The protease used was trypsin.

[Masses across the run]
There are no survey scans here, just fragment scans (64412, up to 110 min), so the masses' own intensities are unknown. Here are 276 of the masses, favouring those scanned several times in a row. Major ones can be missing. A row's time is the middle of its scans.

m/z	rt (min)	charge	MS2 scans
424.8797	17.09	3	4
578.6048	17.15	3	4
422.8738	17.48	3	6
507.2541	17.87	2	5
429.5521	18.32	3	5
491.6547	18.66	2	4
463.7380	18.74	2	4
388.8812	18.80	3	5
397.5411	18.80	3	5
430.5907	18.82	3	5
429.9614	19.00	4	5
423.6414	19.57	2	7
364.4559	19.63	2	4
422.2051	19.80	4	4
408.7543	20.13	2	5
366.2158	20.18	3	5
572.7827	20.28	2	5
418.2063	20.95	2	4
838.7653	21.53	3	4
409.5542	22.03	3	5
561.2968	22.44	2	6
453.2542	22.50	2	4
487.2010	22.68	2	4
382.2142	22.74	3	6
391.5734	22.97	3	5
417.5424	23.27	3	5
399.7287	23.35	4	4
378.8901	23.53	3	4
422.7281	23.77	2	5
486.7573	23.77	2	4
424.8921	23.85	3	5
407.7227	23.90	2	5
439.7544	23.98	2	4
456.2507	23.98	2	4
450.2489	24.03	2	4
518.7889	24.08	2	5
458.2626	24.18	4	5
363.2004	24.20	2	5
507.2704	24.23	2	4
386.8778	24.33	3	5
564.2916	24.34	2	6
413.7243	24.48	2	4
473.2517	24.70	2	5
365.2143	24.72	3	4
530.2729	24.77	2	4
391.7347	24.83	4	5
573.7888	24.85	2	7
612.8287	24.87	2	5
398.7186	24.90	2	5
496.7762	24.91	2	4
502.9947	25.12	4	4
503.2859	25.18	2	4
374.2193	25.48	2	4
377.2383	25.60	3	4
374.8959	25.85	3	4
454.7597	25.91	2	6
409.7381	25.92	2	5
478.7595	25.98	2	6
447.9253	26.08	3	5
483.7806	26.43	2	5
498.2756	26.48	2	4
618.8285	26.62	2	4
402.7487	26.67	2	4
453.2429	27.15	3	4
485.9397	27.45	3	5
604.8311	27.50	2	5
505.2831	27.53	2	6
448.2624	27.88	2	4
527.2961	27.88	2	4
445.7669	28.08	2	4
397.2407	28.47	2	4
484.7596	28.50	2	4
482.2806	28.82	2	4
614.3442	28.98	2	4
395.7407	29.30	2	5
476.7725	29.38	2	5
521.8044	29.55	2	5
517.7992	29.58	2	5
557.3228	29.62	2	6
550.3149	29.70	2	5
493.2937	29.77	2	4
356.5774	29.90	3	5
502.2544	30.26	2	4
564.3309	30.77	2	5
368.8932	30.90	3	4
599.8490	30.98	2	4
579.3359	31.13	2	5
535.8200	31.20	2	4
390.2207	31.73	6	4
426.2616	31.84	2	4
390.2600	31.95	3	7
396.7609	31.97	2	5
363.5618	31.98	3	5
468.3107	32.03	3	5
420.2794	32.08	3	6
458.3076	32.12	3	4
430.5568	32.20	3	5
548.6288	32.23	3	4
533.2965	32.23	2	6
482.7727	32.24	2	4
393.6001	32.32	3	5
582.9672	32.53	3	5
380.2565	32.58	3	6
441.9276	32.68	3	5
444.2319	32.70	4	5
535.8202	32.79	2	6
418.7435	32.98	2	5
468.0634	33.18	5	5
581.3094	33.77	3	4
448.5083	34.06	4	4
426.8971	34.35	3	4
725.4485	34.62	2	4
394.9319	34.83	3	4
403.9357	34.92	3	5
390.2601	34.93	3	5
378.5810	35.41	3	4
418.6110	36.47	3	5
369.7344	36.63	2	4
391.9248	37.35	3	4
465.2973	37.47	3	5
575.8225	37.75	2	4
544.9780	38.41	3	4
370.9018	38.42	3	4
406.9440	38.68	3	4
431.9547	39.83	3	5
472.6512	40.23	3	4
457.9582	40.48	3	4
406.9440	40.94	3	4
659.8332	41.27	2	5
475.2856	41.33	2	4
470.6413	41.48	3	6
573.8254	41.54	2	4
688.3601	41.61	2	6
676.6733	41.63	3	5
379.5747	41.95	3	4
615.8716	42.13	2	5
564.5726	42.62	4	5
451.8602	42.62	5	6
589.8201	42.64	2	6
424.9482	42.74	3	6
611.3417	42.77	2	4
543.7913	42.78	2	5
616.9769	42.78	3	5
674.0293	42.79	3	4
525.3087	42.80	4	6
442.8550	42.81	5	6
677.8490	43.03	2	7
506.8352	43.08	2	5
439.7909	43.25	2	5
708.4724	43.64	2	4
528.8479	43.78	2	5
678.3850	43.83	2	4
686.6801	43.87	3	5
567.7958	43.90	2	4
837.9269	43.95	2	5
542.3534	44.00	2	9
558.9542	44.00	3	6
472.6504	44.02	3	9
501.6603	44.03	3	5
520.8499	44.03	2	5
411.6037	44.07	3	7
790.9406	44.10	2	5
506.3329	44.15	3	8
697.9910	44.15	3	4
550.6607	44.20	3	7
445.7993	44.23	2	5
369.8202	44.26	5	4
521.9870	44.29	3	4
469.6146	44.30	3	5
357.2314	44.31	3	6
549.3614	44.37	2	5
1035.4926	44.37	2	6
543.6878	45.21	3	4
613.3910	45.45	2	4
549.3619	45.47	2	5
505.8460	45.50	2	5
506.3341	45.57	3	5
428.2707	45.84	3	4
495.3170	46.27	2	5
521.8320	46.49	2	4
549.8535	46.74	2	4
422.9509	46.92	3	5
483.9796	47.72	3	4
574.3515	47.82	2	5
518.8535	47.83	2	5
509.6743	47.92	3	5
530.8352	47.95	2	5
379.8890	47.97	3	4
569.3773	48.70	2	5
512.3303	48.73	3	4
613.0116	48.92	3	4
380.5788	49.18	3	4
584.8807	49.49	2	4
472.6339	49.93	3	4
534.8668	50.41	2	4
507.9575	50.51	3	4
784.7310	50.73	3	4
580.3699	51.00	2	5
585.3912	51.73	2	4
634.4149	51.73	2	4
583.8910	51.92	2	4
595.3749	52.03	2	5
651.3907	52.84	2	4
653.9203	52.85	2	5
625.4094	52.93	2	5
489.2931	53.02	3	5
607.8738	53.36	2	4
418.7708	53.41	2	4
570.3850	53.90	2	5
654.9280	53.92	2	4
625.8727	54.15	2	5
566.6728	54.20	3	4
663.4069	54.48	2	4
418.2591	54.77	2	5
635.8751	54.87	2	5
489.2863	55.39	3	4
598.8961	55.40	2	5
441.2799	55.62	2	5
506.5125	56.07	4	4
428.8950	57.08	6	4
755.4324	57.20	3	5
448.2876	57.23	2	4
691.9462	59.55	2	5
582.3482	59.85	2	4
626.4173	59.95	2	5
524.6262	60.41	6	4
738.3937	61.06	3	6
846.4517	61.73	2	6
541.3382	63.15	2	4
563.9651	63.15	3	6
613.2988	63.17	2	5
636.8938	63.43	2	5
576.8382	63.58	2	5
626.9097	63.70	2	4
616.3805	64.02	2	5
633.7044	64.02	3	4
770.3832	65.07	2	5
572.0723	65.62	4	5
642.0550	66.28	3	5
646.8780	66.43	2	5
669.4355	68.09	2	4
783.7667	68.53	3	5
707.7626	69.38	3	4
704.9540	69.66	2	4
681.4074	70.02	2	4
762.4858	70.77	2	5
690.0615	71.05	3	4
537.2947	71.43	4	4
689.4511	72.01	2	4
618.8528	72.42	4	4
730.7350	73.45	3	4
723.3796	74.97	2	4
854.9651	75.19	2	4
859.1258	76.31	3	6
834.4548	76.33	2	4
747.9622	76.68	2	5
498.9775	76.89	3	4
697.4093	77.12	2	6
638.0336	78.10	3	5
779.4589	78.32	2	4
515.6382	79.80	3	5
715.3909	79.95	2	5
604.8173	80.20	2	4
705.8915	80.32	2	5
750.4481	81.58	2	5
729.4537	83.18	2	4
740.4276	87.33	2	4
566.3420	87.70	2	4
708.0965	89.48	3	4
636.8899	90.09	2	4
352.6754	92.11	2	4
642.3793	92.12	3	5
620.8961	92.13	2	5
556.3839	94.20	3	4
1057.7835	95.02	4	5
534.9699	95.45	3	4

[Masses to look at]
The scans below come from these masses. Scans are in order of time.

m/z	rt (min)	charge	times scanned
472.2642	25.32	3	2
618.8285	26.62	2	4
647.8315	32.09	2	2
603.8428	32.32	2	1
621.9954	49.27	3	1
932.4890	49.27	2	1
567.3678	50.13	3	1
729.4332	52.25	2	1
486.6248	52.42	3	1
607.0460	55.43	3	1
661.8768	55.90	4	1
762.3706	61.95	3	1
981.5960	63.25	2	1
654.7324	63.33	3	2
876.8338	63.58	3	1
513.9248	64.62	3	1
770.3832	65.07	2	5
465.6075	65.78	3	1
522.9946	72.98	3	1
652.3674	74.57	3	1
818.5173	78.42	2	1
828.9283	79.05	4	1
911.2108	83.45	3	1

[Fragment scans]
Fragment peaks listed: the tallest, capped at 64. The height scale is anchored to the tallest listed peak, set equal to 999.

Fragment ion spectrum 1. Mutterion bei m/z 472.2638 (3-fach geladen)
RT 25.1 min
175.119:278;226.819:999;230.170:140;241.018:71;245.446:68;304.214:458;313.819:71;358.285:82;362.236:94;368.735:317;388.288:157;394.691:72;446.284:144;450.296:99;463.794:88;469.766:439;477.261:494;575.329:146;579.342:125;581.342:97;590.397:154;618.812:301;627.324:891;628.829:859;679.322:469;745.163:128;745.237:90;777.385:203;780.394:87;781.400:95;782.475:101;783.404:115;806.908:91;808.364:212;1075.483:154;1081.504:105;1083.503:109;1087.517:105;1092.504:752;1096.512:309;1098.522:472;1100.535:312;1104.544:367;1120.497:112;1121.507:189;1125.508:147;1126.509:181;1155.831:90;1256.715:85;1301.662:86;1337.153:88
Fragment ions: y_1 +R 175.119, y_2²⁺ +K(tmtpro) 304.214, y_3²⁺ +E 368.735, y_5²⁺ +SD 469.766, b_1 +(tmtpro)-G 362.236, b_2 +D 477.261, b_4 +SD 679.322, b_5 +E 808.364, y_2-NH3 590.397
Matches: {"(tmtpro)-GDSDEK(tmtpro)R": "favoured"}

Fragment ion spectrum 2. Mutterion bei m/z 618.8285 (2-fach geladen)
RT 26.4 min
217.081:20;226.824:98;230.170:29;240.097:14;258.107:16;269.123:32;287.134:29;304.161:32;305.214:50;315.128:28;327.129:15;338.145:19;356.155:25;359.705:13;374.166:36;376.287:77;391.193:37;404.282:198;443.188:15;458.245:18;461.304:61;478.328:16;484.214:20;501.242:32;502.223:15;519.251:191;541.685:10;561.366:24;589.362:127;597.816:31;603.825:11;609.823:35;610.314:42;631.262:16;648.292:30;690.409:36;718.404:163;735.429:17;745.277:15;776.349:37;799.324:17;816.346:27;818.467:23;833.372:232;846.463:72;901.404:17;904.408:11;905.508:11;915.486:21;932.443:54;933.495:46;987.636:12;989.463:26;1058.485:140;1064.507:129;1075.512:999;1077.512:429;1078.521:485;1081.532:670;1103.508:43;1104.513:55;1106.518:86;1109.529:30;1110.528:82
Fragment ions: y_2 +ER 304.161, y_3 +S 391.193, y_4 +Q 519.251, y_5 +E 648.292, y_6 +Q 776.349, y_7 +G 833.372, b_1 +(tmtpro)-V 404.282, b_2 +G 461.304, b_3 +Q 589.362, b_4 +E 718.404, b_5 +Q 846.463, b_6 +S 933.495, y_2-NH3 287.134, y_3-NH3 374.166, y_4-H2O 501.242, y_4-NH3 502.223, y_5-NH3 631.262, y_7-NH3 816.346, b_6-H2O 915.486, a_1 376.287, a_3 561.366, a_4 690.409, a_5 818.467, precursor-H2O²⁺ 609.823, precursor-NH3²⁺ 610.314, internal GQE 315.128, internal GQEQ 443.188, tag ion 305.214
Matches: {"(tmtpro)-VGQEQSER": "secure"}

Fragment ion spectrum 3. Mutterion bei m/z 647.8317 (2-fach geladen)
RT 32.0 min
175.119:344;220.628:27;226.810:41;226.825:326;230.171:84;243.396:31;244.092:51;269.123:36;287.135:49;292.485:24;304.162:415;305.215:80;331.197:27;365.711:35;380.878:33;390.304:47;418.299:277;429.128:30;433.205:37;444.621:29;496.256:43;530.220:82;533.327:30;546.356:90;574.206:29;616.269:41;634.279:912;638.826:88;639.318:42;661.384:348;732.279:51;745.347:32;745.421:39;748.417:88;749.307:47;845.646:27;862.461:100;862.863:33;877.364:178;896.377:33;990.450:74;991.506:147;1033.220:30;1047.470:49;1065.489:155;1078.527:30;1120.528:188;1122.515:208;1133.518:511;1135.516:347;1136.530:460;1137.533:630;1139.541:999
Fragment ions: y_1 +R 175.119, y_2 +E 304.162, y_3 +E 433.205, y_5 +SN 634.279, y_6 +D 749.307, y_7 +Q 877.364, b_1 +(tmtpro)-L 418.299, b_2 +Q 546.356, b_3 +D 661.384, b_4 +S 748.417, b_5 +N 862.461, b_6 +E 991.506, y_2-NH3 287.135, y_4-NH3 530.220, y_5-H2O 616.269, y_6-NH3 732.279, a_1 390.304, precursor-H2O²⁺ 638.826, precursor-NH3²⁺ 639.318, internal QD 244.092, tag ion 305.215
Matches: {"(tmtpro)-LQDSNEER": "secure"}

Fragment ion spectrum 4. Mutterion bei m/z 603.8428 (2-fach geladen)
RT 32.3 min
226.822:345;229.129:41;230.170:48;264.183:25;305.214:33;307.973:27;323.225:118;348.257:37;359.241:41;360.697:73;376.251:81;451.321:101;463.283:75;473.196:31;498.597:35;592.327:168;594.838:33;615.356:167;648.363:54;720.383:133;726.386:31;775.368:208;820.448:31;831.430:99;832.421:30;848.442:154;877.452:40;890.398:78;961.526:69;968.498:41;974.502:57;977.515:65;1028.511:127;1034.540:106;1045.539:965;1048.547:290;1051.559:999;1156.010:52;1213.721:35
Fragment ions: y_3 +LAR 359.241, y_5 +QQ 615.356, y_7 +SQ(deam) 831.430, b_1 +(tmtpro)-A 376.251, b_2 +S 463.283, b_3 +Q(deam) 592.327, b_4 +Q 720.383, b_5 +Q 848.442, b_6 +L 961.526, y_2-NH3 229.129, a_1 348.257, a_5 820.448, precursor-H2O²⁺ 594.838, internal SQ(deam)QQ 473.196, tag ion 305.214
Matches: {"(tmtpro)-ASQ(deam)QQLAR": "secure"}

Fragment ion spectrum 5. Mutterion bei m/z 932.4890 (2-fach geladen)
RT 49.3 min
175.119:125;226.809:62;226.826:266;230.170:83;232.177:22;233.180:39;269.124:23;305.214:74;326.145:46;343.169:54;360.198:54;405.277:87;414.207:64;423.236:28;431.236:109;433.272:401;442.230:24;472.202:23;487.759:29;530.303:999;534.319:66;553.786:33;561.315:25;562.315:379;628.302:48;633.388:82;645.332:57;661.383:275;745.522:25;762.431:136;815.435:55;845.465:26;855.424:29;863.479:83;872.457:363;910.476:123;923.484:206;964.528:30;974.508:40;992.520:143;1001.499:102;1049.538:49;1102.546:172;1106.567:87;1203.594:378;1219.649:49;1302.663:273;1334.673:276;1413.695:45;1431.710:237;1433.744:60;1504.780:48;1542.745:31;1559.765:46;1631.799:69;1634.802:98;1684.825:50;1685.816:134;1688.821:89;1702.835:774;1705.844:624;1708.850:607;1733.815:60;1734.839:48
Fragment ions: y_1 +R 175.119, y_3 +GQ 360.198, y_4 +A 431.236, y_5 +V 530.303, y_6 +D 645.332, y_8 +GL 815.435, y_9 +G 872.457, y_10 +E 1001.499, y_11 +T 1102.546, y_12 +T 1203.594, y_13 +V 1302.663, y_14 +E 1431.710, b_1 +(tmtpro)-Q 433.272, b_2 +E 562.315, b_3 +V 661.383, b_4 +T 762.431, b_5 +T 863.479, b_6 +E 992.520, b_7 +G 1049.538, b_8 +G 1106.567, b_9 +L 1219.649, b_10 +D 1334.673, b_11 +V 1433.744, b_12 +A 1504.780, y_3-NH3 343.169, y_4-NH3 414.207, y_6-NH3 628.302, y_9-NH3 855.424, y_14-H2O 1413.695, b_5-H2O 845.465, b_6-H2O 974.508, a_1 405.277, a_2 534.319, a_3 633.388, a_6 964.528, precursor-H2O²⁺ 923.484, tag ion 305.214
Matches: {"(tmtpro)-QEVTTEGGLDVAGQR": "secure"}

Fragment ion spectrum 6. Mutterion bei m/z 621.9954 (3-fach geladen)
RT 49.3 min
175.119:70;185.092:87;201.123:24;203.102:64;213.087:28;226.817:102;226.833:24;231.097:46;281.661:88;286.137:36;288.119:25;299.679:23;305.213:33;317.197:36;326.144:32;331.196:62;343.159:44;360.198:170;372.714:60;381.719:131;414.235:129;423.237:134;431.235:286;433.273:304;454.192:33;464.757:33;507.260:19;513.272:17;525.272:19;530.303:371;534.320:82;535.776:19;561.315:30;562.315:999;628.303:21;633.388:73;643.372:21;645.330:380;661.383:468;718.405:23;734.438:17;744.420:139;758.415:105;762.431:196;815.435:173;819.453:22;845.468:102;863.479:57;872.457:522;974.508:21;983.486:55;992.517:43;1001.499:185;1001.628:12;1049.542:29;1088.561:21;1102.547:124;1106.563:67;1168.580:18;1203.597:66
Same neutral mass as scan 5, in a different charge state and at about the same time. Recurring here: that scan's y_4, y_5, y_6, y_8, y_9, y_10, y_11 and y_12.
Fragment ions: y_1 +R 175.119, y_3 +GQ 360.198, y_4 +A 431.235, y_5 +V 530.303, y_6 +D 645.330, y_7 +L 758.415, y_8 +G 815.435, y_9 +G 872.457, y_10 +E 1001.499, y_11 +T 1102.547, y_12 +T 1203.597, b_1 +(tmtpro)-Q 433.273, b_2 +E 562.315, b_3 +V 661.383, b_4 +T 762.431, b_5 +T 863.479, b_6 +E 992.517, b_7 +G 1049.542, b_8 +G 1106.563, y_5-NH3 513.272, y_6-NH3 628.303, y_10-H2O 983.486, b_3-H2O 643.372, b_4-H2O 744.420, b_5-H2O 845.468, b_6-H2O 974.508, b_8-H2O 1088.561, a_2 534.320, a_3 633.388, a_4 734.438, internal TT-H2O 185.092, internal VT 201.123, internal TT 203.102, internal TE-H2O 213.087, internal TE 231.097, internal GLD 286.137, internal TEG 288.119, internal GGLD 343.159, tag ion 305.213
Matches: {"(tmtpro)-QEVTTEGGLDVAGQR": "secure"}

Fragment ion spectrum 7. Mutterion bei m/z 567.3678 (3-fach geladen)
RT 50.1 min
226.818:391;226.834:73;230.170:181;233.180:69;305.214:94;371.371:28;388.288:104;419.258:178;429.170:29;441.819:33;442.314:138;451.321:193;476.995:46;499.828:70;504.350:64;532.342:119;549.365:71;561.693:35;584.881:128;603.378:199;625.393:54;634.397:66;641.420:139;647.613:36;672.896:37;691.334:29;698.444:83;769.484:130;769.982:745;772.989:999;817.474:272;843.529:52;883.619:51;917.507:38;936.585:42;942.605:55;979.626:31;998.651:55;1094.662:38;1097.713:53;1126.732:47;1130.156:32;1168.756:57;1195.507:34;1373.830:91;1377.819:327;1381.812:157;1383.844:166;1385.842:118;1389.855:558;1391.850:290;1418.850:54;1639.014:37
Fragment ions: y_1 +K(tmtpro) 451.321, y_2 +K(tmtpro) 883.619, y_2²⁺ 442.314, y_3 +D 998.651, y_3²⁺ 499.828, y_4 +V 1097.713, y_4²⁺ 549.365, y_5 +A 1168.756, y_5²⁺ 584.881, y_6²⁺ +L 641.420, b_1 +(tmtpro)-N 419.258, b_2 +L 532.342, b_3 +A 603.378, b_5 +VD 817.474, b_6²⁺ +K(tmtpro) 625.393, a_2 504.350, precursor-NH3³⁺ 561.693, tag ion 305.214
Matches: {"(tmtpro)-NLAVDK(tmtpro)K(tmtpro)": "secure"}

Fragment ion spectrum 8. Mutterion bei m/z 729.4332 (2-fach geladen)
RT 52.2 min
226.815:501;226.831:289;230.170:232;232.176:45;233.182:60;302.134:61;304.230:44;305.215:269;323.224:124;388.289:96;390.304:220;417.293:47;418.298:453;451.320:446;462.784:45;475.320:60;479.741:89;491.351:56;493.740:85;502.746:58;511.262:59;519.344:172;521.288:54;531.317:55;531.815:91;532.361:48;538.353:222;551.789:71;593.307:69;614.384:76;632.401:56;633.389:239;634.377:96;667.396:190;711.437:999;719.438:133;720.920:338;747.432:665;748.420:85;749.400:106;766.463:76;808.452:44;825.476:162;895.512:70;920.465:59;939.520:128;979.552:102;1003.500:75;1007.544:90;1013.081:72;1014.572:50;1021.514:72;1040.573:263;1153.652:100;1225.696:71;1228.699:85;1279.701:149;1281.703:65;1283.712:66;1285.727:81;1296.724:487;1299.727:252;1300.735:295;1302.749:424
Fragment ions: y_1 +K(tmtpro) 451.320, y_2 +Y 614.384, y_3 +P 711.437, y_4 +N 825.476, y_5 +N 939.520, y_6 +T 1040.573, b_1 +(tmtpro)-L 418.298, b_2 +T 519.344, b_3 +N 633.389, b_4 +N 747.432, b_6 +PY 1007.544, y_4-NH3 808.452, a_1 390.304, a_2 491.351, a_4 719.438, a_6 979.552, precursor-NH3²⁺ 720.920, tag ion 305.215
Matches: {"(tmtpro)-LTNNPYK(tmtpro)": "secure"}
Apparently also in the isolation window: (tmtpro)-SELDNGTVTAEVESK(tmtpro) (3+, m/z 729.73): b_2 521.288, y_2 538.353, b_3 634.377, y_3 667.396, b_4 749.400, y_4 766.463, b_6 920.465, b_7 1021.514

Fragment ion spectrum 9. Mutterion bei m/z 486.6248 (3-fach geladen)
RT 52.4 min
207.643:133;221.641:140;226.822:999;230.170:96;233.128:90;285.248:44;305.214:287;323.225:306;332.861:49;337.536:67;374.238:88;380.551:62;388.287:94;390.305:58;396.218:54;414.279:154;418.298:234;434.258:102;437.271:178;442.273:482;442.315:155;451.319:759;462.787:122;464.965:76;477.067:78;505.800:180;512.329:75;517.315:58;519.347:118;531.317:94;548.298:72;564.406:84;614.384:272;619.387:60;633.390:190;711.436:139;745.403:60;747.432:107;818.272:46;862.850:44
Same neutral mass as scan 8, in a different charge state and at about the same time. The peaks in common include that scan's b_1, b_2, b_3, b_4, y_1, y_2 and y_3.
Fragment ions: y_1 +K(tmtpro) 451.319, y_2 +Y 614.384, y_3 +P 711.436, b_1 +(tmtpro)-L 418.298, b_2 +T 519.347, b_3 +N 633.390, b_4 +N 747.432, a_1 390.305, tag ion 305.214
Matches: {"(tmtpro)-LTNNPYK(tmtpro)": "secure"}

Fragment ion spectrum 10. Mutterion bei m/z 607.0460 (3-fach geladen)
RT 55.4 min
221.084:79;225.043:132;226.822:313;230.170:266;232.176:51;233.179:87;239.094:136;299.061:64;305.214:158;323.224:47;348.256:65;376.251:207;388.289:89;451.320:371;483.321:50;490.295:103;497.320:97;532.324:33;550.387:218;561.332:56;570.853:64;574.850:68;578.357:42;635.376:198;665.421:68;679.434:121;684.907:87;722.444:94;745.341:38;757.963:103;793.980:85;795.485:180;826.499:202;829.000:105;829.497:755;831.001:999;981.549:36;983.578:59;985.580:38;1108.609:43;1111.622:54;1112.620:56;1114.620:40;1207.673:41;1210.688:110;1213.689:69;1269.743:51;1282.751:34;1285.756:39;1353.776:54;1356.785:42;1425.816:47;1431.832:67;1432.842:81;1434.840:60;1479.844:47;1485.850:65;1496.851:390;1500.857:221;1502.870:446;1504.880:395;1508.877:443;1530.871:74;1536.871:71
Fragment ions: y_1 +K(tmtpro) 451.320, y_2 +V 550.387, y_3 +E 679.434, y_4 +F 826.499, y_6²⁺ +AK(tmtpro) 665.421, y_7²⁺ +N 722.444, b_1 +(tmtpro)-A 376.251, b_2 +N 490.295, b_3 +A 561.332, b_4²⁺ +K(tmtpro) 497.320, b_5²⁺ +F 570.853, b_6 +E 1269.743, b_6²⁺ 635.376, b_7²⁺ +V 684.907, a_1 348.256, tag ion 305.214
Matches: {"(tmtpro)-ANAK(tmtpro)FEVK(tmtpro)": "secure"}

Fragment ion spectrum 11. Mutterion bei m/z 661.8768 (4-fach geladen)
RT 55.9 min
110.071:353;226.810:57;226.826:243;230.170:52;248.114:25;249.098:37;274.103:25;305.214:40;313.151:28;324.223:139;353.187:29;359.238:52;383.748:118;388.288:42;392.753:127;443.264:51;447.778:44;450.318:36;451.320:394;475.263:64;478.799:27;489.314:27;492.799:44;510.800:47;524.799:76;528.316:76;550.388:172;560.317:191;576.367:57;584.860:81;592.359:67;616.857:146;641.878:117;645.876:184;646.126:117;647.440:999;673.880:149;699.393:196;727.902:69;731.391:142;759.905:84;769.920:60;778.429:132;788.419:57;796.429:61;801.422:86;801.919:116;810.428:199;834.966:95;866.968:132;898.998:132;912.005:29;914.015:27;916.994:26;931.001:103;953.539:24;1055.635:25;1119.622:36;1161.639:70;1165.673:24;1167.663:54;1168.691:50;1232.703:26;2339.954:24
Fragment ions: y_1 +K(tmtpro) 451.320, y_2 +V 550.388, y_3 +P 647.440, y_3²⁺ 324.223, y_4²⁺ +H 392.753, y_8²⁺ 592.359, b_5²⁺ 475.263, b_6²⁺ +V 524.799, b_7 +A 1119.622, b_7²⁺ 560.317, b_8 +L 1232.703, b_8²⁺ 616.857, b_9²⁺ +N 673.880, b_10²⁺ +N(deam) 731.391, b_11²⁺ +G 759.905, b_12²⁺ +T 810.428, b_13²⁺ +L 866.968, b_14²⁺ +Q 931.001, y_15-NH3²⁺ 953.539, b_3-NH3²⁺ 353.187, b_12-H2O²⁺ 801.422, b_12-NH3²⁺ 801.919, precursor-CH4SO⁴⁺ 645.876, internal N(deam)GT 274.103, imm H 110.071, tag ion 305.214, precursor-CH4SO⁴⁺ M+1 646.126
Matches: {"(tmtpro)-RNM(ox)INVALNN(deam)GTLQHPVK(tmtpro)": "secure"}

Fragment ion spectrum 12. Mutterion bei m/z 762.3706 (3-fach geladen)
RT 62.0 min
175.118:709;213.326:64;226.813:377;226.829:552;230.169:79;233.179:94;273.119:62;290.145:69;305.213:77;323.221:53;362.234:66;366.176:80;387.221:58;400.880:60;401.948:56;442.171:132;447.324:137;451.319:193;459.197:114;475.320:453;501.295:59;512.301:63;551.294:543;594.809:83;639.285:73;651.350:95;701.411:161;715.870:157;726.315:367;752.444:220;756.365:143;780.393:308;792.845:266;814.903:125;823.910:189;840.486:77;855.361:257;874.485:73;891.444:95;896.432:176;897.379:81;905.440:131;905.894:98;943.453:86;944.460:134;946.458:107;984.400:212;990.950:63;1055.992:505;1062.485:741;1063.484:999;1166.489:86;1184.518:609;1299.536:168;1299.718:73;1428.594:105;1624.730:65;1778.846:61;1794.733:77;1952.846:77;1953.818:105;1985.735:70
Fragment ions: y_1 +R 175.118, y_2 +D 290.145, y_4 +YW 639.285, y_5 +S 726.315, y_6 +E 855.361, y_7 +E 984.400, y_9 +SL 1184.518, y_10 +D 1299.536, y_11 +E 1428.594, y_12²⁺ +R 792.845, y_14²⁺ +PE 905.894, b_1 +(tmtpro)-G 362.234, b_2 +L 475.320, b_4 +PE 701.411, b_7²⁺ +RED 551.294, b_8²⁺ +S 594.809, b_9²⁺ +L 651.350, b_10²⁺ +E 715.870, b_11²⁺ +E 780.393, b_12²⁺ +S 823.910, b_13²⁺ +Y 905.440, b_15²⁺ +WD 1055.992, y_2-NH3 273.119, y_3-NH3 459.197, y_14-NH3²⁺ 897.379, b_5-NH3 840.486, b_12-H2O²⁺ 814.903, b_13-H2O²⁺ 896.432, a_2 447.324, precursor-H2O³⁺ 756.365, tag ion 305.213
Matches: {"(tmtpro)-GLPEREDSLEESYWDR": "secure"}

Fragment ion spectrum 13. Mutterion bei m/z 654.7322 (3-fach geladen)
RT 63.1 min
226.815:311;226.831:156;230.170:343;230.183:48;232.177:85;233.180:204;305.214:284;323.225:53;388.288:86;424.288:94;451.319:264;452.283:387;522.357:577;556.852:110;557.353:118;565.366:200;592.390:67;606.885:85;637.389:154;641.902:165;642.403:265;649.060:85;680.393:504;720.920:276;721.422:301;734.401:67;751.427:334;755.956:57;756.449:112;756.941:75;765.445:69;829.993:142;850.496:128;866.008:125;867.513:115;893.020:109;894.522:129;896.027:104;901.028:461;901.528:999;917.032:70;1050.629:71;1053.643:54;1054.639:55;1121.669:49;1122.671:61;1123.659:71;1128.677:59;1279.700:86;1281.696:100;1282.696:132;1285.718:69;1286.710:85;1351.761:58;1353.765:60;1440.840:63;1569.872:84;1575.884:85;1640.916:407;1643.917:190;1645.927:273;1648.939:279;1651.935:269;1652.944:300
Fragment ions: y_1 +K(tmtpro) 451.319, y_2 +A 522.357, y_3 +D 637.389, y_4 +N 751.427, y_5 +V 850.496, y_6²⁺ +K(tmtpro) 641.902, y_8²⁺ +ID 755.956, b_1 +(tmtpro)-F 452.283, b_2 +I 565.366, b_3 +D 680.393, b_4²⁺ +K(tmtpro) 556.852, b_7 +VND 1440.840, b_7²⁺ 720.920, y_4-NH3 734.401, a_1 424.288, precursor-NH3³⁺ 649.060, tag ion 305.214, b_4²⁺ M+1 557.353, b_7²⁺ M+1 721.422
Matches: {"(tmtpro)-FIDK(tmtpro)VNDAK(tmtpro)": "secure"}

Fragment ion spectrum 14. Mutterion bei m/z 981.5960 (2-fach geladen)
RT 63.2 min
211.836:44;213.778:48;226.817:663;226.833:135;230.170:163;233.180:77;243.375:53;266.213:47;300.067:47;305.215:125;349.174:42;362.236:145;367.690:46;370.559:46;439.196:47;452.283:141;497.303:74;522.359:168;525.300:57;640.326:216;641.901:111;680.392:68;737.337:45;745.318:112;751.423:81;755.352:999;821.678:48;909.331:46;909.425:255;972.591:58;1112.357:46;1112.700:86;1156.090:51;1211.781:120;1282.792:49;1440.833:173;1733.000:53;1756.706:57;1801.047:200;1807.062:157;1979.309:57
The same neutral mass as scan 13, at another charge and at about the same time. The peaks in common include that scan's b_1, b_3, b_7, y_2, y_4 and y_6²⁺.
Fragment ions: y_2 +AK(tmtpro) 522.359, y_4 +ND 751.423, y_6 +K(tmtpro)V 1282.792, y_6²⁺ 641.901, b_1 +(tmtpro)-F 452.283, b_3 +ID 680.392, b_4 +K(tmtpro) 1112.700, b_5 +V 1211.781, b_7 +ND 1440.833, precursor-H2O²⁺ 972.591, tag ion 305.215
Matches: {"(tmtpro)-FIDK(tmtpro)VNDAK(tmtpro)": "probable"}

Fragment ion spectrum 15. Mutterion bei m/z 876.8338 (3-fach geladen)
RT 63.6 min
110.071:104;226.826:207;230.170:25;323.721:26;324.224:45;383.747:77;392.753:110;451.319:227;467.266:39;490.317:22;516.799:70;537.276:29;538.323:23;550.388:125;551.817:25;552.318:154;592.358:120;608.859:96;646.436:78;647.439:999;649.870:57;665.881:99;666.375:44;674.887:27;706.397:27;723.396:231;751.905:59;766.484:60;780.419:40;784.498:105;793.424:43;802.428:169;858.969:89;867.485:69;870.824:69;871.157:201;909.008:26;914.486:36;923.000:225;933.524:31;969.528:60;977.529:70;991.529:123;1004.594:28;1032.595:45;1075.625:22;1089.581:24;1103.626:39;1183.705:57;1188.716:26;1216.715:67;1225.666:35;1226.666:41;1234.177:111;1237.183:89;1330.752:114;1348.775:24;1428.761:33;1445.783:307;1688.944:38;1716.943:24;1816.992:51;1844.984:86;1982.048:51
Against scan 11, this peptide measures about 16.00 Da lighter. Shared peaks include that scan's y_1, y_2, y_3, y_3²⁺, y_4²⁺ and y_8²⁺. Shifted by that mass, divided by the ion's charge: that scan's b_5²⁺ to 467.266, b_6²⁺ to 516.799, b_7 to 1103.626, b_7²⁺ to 552.318, b_8 to 1216.715.
Fragment ions: y_1 +K(tmtpro) 451.319, y_2 +V 550.388, y_3 +P 647.439, y_3²⁺ 324.224, y_4 +H 784.498, y_4²⁺ 392.753, y_8 1183.705, y_8²⁺ 592.358, y_9²⁺ +N(deam) 649.870, b_3 +(tmtpro)-RNM 706.397, b_5 +IN 933.524, b_5²⁺ 467.266, b_6 +V 1032.595, b_6²⁺ 516.799, b_7 +A 1103.626, b_7²⁺ 552.318, b_8 +L 1216.715, b_8²⁺ 608.859, b_9 +N 1330.752, b_9²⁺ 665.881, b_10 +N(deam) 1445.783, b_10²⁺ 723.396, b_11²⁺ +G 751.905, b_12²⁺ +T 802.428, b_13 +L 1716.943, b_13²⁺ 858.969, b_14 +Q 1844.984, b_14²⁺ 923.000, b_15 +H 1982.048, b_15²⁺ 991.529, b_17²⁺ +PV 1089.581, y_4-H2O 766.484, b_10-NH3 1428.761, b_12-H2O²⁺ 793.424, b_14-NH3²⁺ 914.486, a_6 1004.594, a_8 1188.716, a_13 1688.944, a_14 1816.992, precursor-H2O³⁺ 870.824, precursor-NH3³⁺ 871.157, imm H 110.071
Matches: {"(tmtpro)-RNMINVALNN(deam)GTLQHPVK(tmtpro)": "secure"}

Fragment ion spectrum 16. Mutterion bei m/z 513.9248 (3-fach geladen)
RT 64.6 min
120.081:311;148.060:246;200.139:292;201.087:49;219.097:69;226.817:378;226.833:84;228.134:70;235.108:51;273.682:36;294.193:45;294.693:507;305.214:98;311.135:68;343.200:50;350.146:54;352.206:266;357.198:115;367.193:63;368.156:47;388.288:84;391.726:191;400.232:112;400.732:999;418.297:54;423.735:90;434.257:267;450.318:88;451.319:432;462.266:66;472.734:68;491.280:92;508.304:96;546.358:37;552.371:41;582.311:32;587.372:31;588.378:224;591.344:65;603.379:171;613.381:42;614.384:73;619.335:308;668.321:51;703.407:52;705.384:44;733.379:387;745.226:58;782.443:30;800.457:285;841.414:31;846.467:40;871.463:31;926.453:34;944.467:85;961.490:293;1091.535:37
Fragment ions: y_1 +E 148.060, y_2 +A 219.097, b_1 +(tmtpro)-E 434.257, b_2 +G 491.280, b_3 +Q 619.335, b_4 +N 733.379, b_5 +L 846.467, b_6 +D 961.490, y_2-H2O 201.087, b_6-NH3 944.467, b_7-NH3 1091.535, a_3 591.344, a_4 705.384, imm F 120.081, tag ion 305.214
Matches: {"(tmtpro)-EGQNLDFVGGAE": "secure"}

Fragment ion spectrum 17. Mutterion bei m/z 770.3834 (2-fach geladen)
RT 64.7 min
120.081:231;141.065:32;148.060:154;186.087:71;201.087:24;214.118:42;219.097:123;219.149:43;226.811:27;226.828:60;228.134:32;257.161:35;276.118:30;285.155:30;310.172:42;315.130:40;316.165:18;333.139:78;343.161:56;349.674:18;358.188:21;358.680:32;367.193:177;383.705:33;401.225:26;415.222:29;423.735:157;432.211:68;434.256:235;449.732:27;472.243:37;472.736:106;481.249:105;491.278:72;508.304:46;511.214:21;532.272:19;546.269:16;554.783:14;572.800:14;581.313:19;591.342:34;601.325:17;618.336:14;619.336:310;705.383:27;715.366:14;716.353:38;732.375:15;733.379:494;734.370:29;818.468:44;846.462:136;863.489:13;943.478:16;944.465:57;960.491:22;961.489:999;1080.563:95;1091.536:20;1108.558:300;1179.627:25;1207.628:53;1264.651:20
The same neutral mass as scan 16, at another charge and at about the same time. Shared peaks include scan 16's b_1, b_2, b_3, b_4, b_5, b_6, y_1 and y_2.
Fragment ions: y_1 +E 148.060, y_2 +A 219.097, y_3 +G 276.118, y_4 +G 333.139, y_5 +V 432.211, b_1 +(tmtpro)-E 434.256, b_2 +G 491.278, b_3 +Q 619.336, b_4 +N 733.379, b_5 +L 846.462, b_6 +D 961.489, b_7 +F 1108.558, b_8 +V 1207.628, b_9 +G 1264.651, y_2-H2O 201.087, y_4-H2O 315.130, b_3-H2O 601.325, b_4-H2O 715.366, b_4-NH3 716.353, b_6-H2O 943.478, b_6-NH3 944.465, b_7-NH3 1091.536, a_3 591.342, a_4 705.383, a_5 818.468, a_7 1080.563, a_8 1179.627, internal GQ 186.087, internal VGG 214.118, internal NL 228.134, internal VGGA 285.155, internal NLD 343.161, imm F 120.081
Matches: {"(tmtpro)-EGQNLDFVGGAE": "secure"}

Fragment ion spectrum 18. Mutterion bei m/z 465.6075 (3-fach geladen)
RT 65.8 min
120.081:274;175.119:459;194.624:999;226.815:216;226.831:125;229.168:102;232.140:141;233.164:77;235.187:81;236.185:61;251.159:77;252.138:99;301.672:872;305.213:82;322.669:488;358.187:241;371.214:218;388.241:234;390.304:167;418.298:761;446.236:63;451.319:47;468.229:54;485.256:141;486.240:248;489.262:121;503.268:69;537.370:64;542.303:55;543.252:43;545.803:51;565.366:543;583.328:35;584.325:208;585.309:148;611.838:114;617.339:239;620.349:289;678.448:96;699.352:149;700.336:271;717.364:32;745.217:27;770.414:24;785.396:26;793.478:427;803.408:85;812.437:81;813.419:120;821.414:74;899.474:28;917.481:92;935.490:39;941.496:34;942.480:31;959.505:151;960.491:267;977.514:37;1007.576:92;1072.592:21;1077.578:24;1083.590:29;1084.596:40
Fragment ions: y_1 +R 175.119, y_3 +GR 388.241, y_3²⁺ 194.624, y_4 +D 503.268, y_4²⁺ 252.138, y_5²⁺ +V 301.672, y_6 +D 717.364, y_8 +FL 977.514, y_8²⁺ 489.262, b_1 +(tmtpro)-I 418.298, b_2 +F 565.366, b_3 +L 678.448, b_4 +D 793.478, b_6 +VD 1007.576, y_3-NH3 371.214, y_4-H2O 485.256, y_4-NH3 486.240, y_5-H2O 584.325, y_5-NH3 585.309, y_6-H2O 699.352, y_6-NH3 700.336, y_7-H2O 812.437, y_7-NH3 813.419, y_8-H2O 959.505, y_8-NH3 960.491, a_1 390.304, a_2 537.370, imm F 120.081, tag ion 305.213
Matches: {"(tmtpro)-IFLDVDGRR": "secure"}

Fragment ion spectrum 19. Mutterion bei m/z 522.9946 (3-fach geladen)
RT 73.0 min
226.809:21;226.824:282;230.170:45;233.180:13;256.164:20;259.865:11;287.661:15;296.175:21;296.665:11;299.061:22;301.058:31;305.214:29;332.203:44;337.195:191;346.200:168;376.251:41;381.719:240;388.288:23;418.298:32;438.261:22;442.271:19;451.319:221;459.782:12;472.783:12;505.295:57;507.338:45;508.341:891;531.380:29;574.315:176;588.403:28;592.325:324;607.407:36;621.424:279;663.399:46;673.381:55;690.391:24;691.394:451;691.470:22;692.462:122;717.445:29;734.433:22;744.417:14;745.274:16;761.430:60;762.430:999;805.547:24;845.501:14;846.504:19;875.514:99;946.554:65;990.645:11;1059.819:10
Fragment ions: y_1 +K(tmtpro) 451.319, y_2 +G 508.341, y_3 +L 621.424, y_4 +A 692.462, y_5 +L 805.547, b_1 +(tmtpro)-A 376.251, b_2 +E 505.295, b_3 +S 592.325, b_4 +V 691.394, b_5 +A 762.430, b_6 +L 875.514, b_7 +A 946.554, b_3-H2O 574.315, b_4-H2O 673.381, b_5-H2O 744.417, a_4 663.399, a_5 734.433, internal ALA 256.164, tag ion 305.214
Matches: {"(tmtpro)-AESVALALGK(tmtpro)": "secure"}

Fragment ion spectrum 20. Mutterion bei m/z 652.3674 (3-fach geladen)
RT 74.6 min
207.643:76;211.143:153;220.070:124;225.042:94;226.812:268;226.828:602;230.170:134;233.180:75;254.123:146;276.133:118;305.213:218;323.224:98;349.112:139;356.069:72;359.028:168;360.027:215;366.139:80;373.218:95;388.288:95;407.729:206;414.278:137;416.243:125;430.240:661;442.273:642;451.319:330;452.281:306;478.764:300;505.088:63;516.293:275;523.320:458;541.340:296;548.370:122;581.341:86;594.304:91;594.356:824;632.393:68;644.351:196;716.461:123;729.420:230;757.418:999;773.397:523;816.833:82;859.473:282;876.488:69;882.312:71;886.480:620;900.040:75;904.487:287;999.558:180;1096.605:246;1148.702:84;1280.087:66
Fragment ions: y_4 516.293, y_5 +Q 644.351, y_6 +Q(deam) 773.397, y_7 +I 886.480, y_8 +L 999.558, y_9 +P 1096.605, y_13²⁺ 757.418, b_1 +(tmtpro)-H 442.273, b_2 +V 541.340, b_4²⁺ +FG 373.218, b_5 +N 859.473, b_5²⁺ 430.240, b_6²⁺ +P 478.764, a_1 414.278, internal PL 211.143, tag ion 305.213
Matches: {"(tmtpro)-HVFGNPLIQ(deam)QPLMR": "probable"}

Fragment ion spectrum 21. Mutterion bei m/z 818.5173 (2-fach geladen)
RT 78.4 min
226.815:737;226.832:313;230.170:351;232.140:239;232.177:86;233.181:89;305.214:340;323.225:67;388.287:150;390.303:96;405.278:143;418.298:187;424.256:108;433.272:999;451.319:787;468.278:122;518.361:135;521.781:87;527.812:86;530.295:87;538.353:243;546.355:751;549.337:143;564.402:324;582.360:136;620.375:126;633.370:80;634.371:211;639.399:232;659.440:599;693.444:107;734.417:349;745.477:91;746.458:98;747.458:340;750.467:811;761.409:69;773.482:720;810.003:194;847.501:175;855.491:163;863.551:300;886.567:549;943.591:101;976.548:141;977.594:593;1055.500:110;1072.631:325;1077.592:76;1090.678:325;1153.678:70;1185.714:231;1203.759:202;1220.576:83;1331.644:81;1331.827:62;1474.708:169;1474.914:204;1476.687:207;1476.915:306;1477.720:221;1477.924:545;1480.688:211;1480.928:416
Fragment ions: y_1 +K(tmtpro) 451.319, y_2 +L 564.402, y_3 +E 693.444, y_4 +G 750.467, y_5 +I 863.551, y_6 +N 977.594, y_7 +I 1090.678, y_8 +I 1203.759, b_1 +(tmtpro)-Q 433.272, b_2 +I 546.355, b_3 +I 659.440, b_4 +N 773.482, b_5 +I 886.567, b_6 +G 943.591, b_7 +E 1072.631, b_8 +L 1185.714, a_1 405.278, a_2 518.361, precursor-NH3²⁺ 810.003, tag ion 305.214
Matches: {"(tmtpro)-QIINIGELK(tmtpro)": "secure"}
Apparently also in the isolation window: (tmtpro)-IMANLETASTNFSQTSK(tmtpro) (3+, m/z 817.77): y_2 538.353, b_2 549.337, b_3 620.375, y_3 639.399, b_4 734.417, b_5 847.501, b_6 976.548, b_7 1077.592

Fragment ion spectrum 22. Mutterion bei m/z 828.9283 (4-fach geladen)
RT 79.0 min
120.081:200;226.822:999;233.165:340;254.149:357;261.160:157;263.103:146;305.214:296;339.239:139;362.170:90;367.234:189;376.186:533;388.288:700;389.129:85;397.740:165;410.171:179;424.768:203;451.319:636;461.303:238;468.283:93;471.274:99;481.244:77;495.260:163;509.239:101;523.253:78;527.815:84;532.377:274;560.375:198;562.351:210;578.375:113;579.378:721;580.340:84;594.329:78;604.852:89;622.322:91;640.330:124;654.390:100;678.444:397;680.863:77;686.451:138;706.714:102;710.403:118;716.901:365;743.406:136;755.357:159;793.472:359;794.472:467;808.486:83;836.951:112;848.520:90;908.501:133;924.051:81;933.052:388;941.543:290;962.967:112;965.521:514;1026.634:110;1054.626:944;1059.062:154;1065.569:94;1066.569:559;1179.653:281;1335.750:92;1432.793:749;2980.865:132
Fragment ions: y_5 848.520, y_5²⁺ 424.768, y_9²⁺ 680.863, y_12²⁺ +QAL 836.951, b_3 +(tmtpro)-GFA 580.340, b_4 +Y 743.406, y_8-H2O 1179.653, imm F 120.081, tag ion 305.214
Matches: {"(tmtpro)-GFAYAEAGTMVTHQALYSFDGSK(tmtpro)PR": "uncertain"}

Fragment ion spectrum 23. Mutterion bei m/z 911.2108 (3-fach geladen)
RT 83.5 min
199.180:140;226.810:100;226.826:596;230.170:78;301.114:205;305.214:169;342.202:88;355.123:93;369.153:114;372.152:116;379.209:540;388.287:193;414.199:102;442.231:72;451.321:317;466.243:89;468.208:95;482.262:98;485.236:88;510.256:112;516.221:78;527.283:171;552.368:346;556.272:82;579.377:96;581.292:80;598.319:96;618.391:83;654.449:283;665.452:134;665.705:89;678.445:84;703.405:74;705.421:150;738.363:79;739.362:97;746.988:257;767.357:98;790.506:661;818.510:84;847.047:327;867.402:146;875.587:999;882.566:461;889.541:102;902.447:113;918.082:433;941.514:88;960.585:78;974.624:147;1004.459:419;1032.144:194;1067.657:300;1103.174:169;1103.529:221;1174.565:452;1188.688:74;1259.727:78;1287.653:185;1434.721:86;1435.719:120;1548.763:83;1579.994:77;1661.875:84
Fragment ions: y_1 +K(tmtpro) 451.321, y_2 +T 552.368, y_3 +I 665.452, y_5 +PL 875.587, y_6²⁺ +K(tmtpro) 654.449, y_8²⁺ +GQ 746.988, y_9 +S 1579.994, y_9²⁺ 790.506, y_10²⁺ +I 847.047, y_11²⁺ +A 882.566, y_12²⁺ +A 918.082, y_13²⁺ +L 974.624, y_14²⁺ +D 1032.144, y_15²⁺ +A 1067.657, y_16²⁺ +A 1103.174, b_3 +LLD 342.202, b_5 +NA 527.283, b_6 +A 598.319, b_5-NH3 510.256, b_6-NH3 581.292, b_8-NH3 767.357, a_2 199.180, internal DNA 301.114, internal DNAA 372.152, internal LDNA 414.199, internal GQK(tmtpro) 618.391, internal SGQK(tmtpro) 705.421, tag ion 305.214
Matches: {"LLDNAAADLAAISGQK(tmtpro)PLITK(tmtpro)": "secure"}

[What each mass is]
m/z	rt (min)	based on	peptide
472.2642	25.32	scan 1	(tmtpro)-GDSDEK(tmtpro)R (uncertain)
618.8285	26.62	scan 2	(tmtpro)-VGQEQSER
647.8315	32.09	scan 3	(tmtpro)-LQDSNEER
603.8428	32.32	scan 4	(tmtpro)-ASQ(deam)QQLAR
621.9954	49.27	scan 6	(tmtpro)-QEVTTEGGLDVAGQR
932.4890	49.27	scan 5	(tmtpro)-QEVTTEGGLDVAGQR
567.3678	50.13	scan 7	(tmtpro)-NLAVDK(tmtpro)K(tmtpro)
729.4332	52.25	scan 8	(tmtpro)-LTNNPYK(tmtpro)
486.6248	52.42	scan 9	(tmtpro)-LTNNPYK(tmtpro)
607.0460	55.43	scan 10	(tmtpro)-ANAK(tmtpro)FEVK(tmtpro)
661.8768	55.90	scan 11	(tmtpro)-RNM(ox)INVALNN(deam)GTLQHPVK(tmtpro)
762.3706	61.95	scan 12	(tmtpro)-GLPEREDSLEESYWDR
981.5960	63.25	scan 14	(tmtpro)-FIDK(tmtpro)VNDAK(tmtpro)
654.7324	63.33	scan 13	(tmtpro)-FIDK(tmtpro)VNDAK(tmtpro)
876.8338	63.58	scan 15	(tmtpro)-RNMINVALNN(deam)GTLQHPVK(tmtpro)
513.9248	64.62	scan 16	(tmtpro)-EGQNLDFVGGAE
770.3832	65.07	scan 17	(tmtpro)-EGQNLDFVGGAE
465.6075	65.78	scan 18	(tmtpro)-IFLDVDGRR
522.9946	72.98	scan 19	(tmtpro)-AESVALALGK(tmtpro)
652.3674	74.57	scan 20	(tmtpro)-HVFGNPLIQ(deam)QPLMR
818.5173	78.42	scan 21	(tmtpro)-QIINIGELK(tmtpro)
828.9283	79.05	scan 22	(tmtpro)-GFAYAEAGTMVTHQALYSFDGSK(tmtpro)PR (uncertain)
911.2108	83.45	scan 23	LLDNAAADLAAISGQK(tmtpro)PLITK(tmtpro)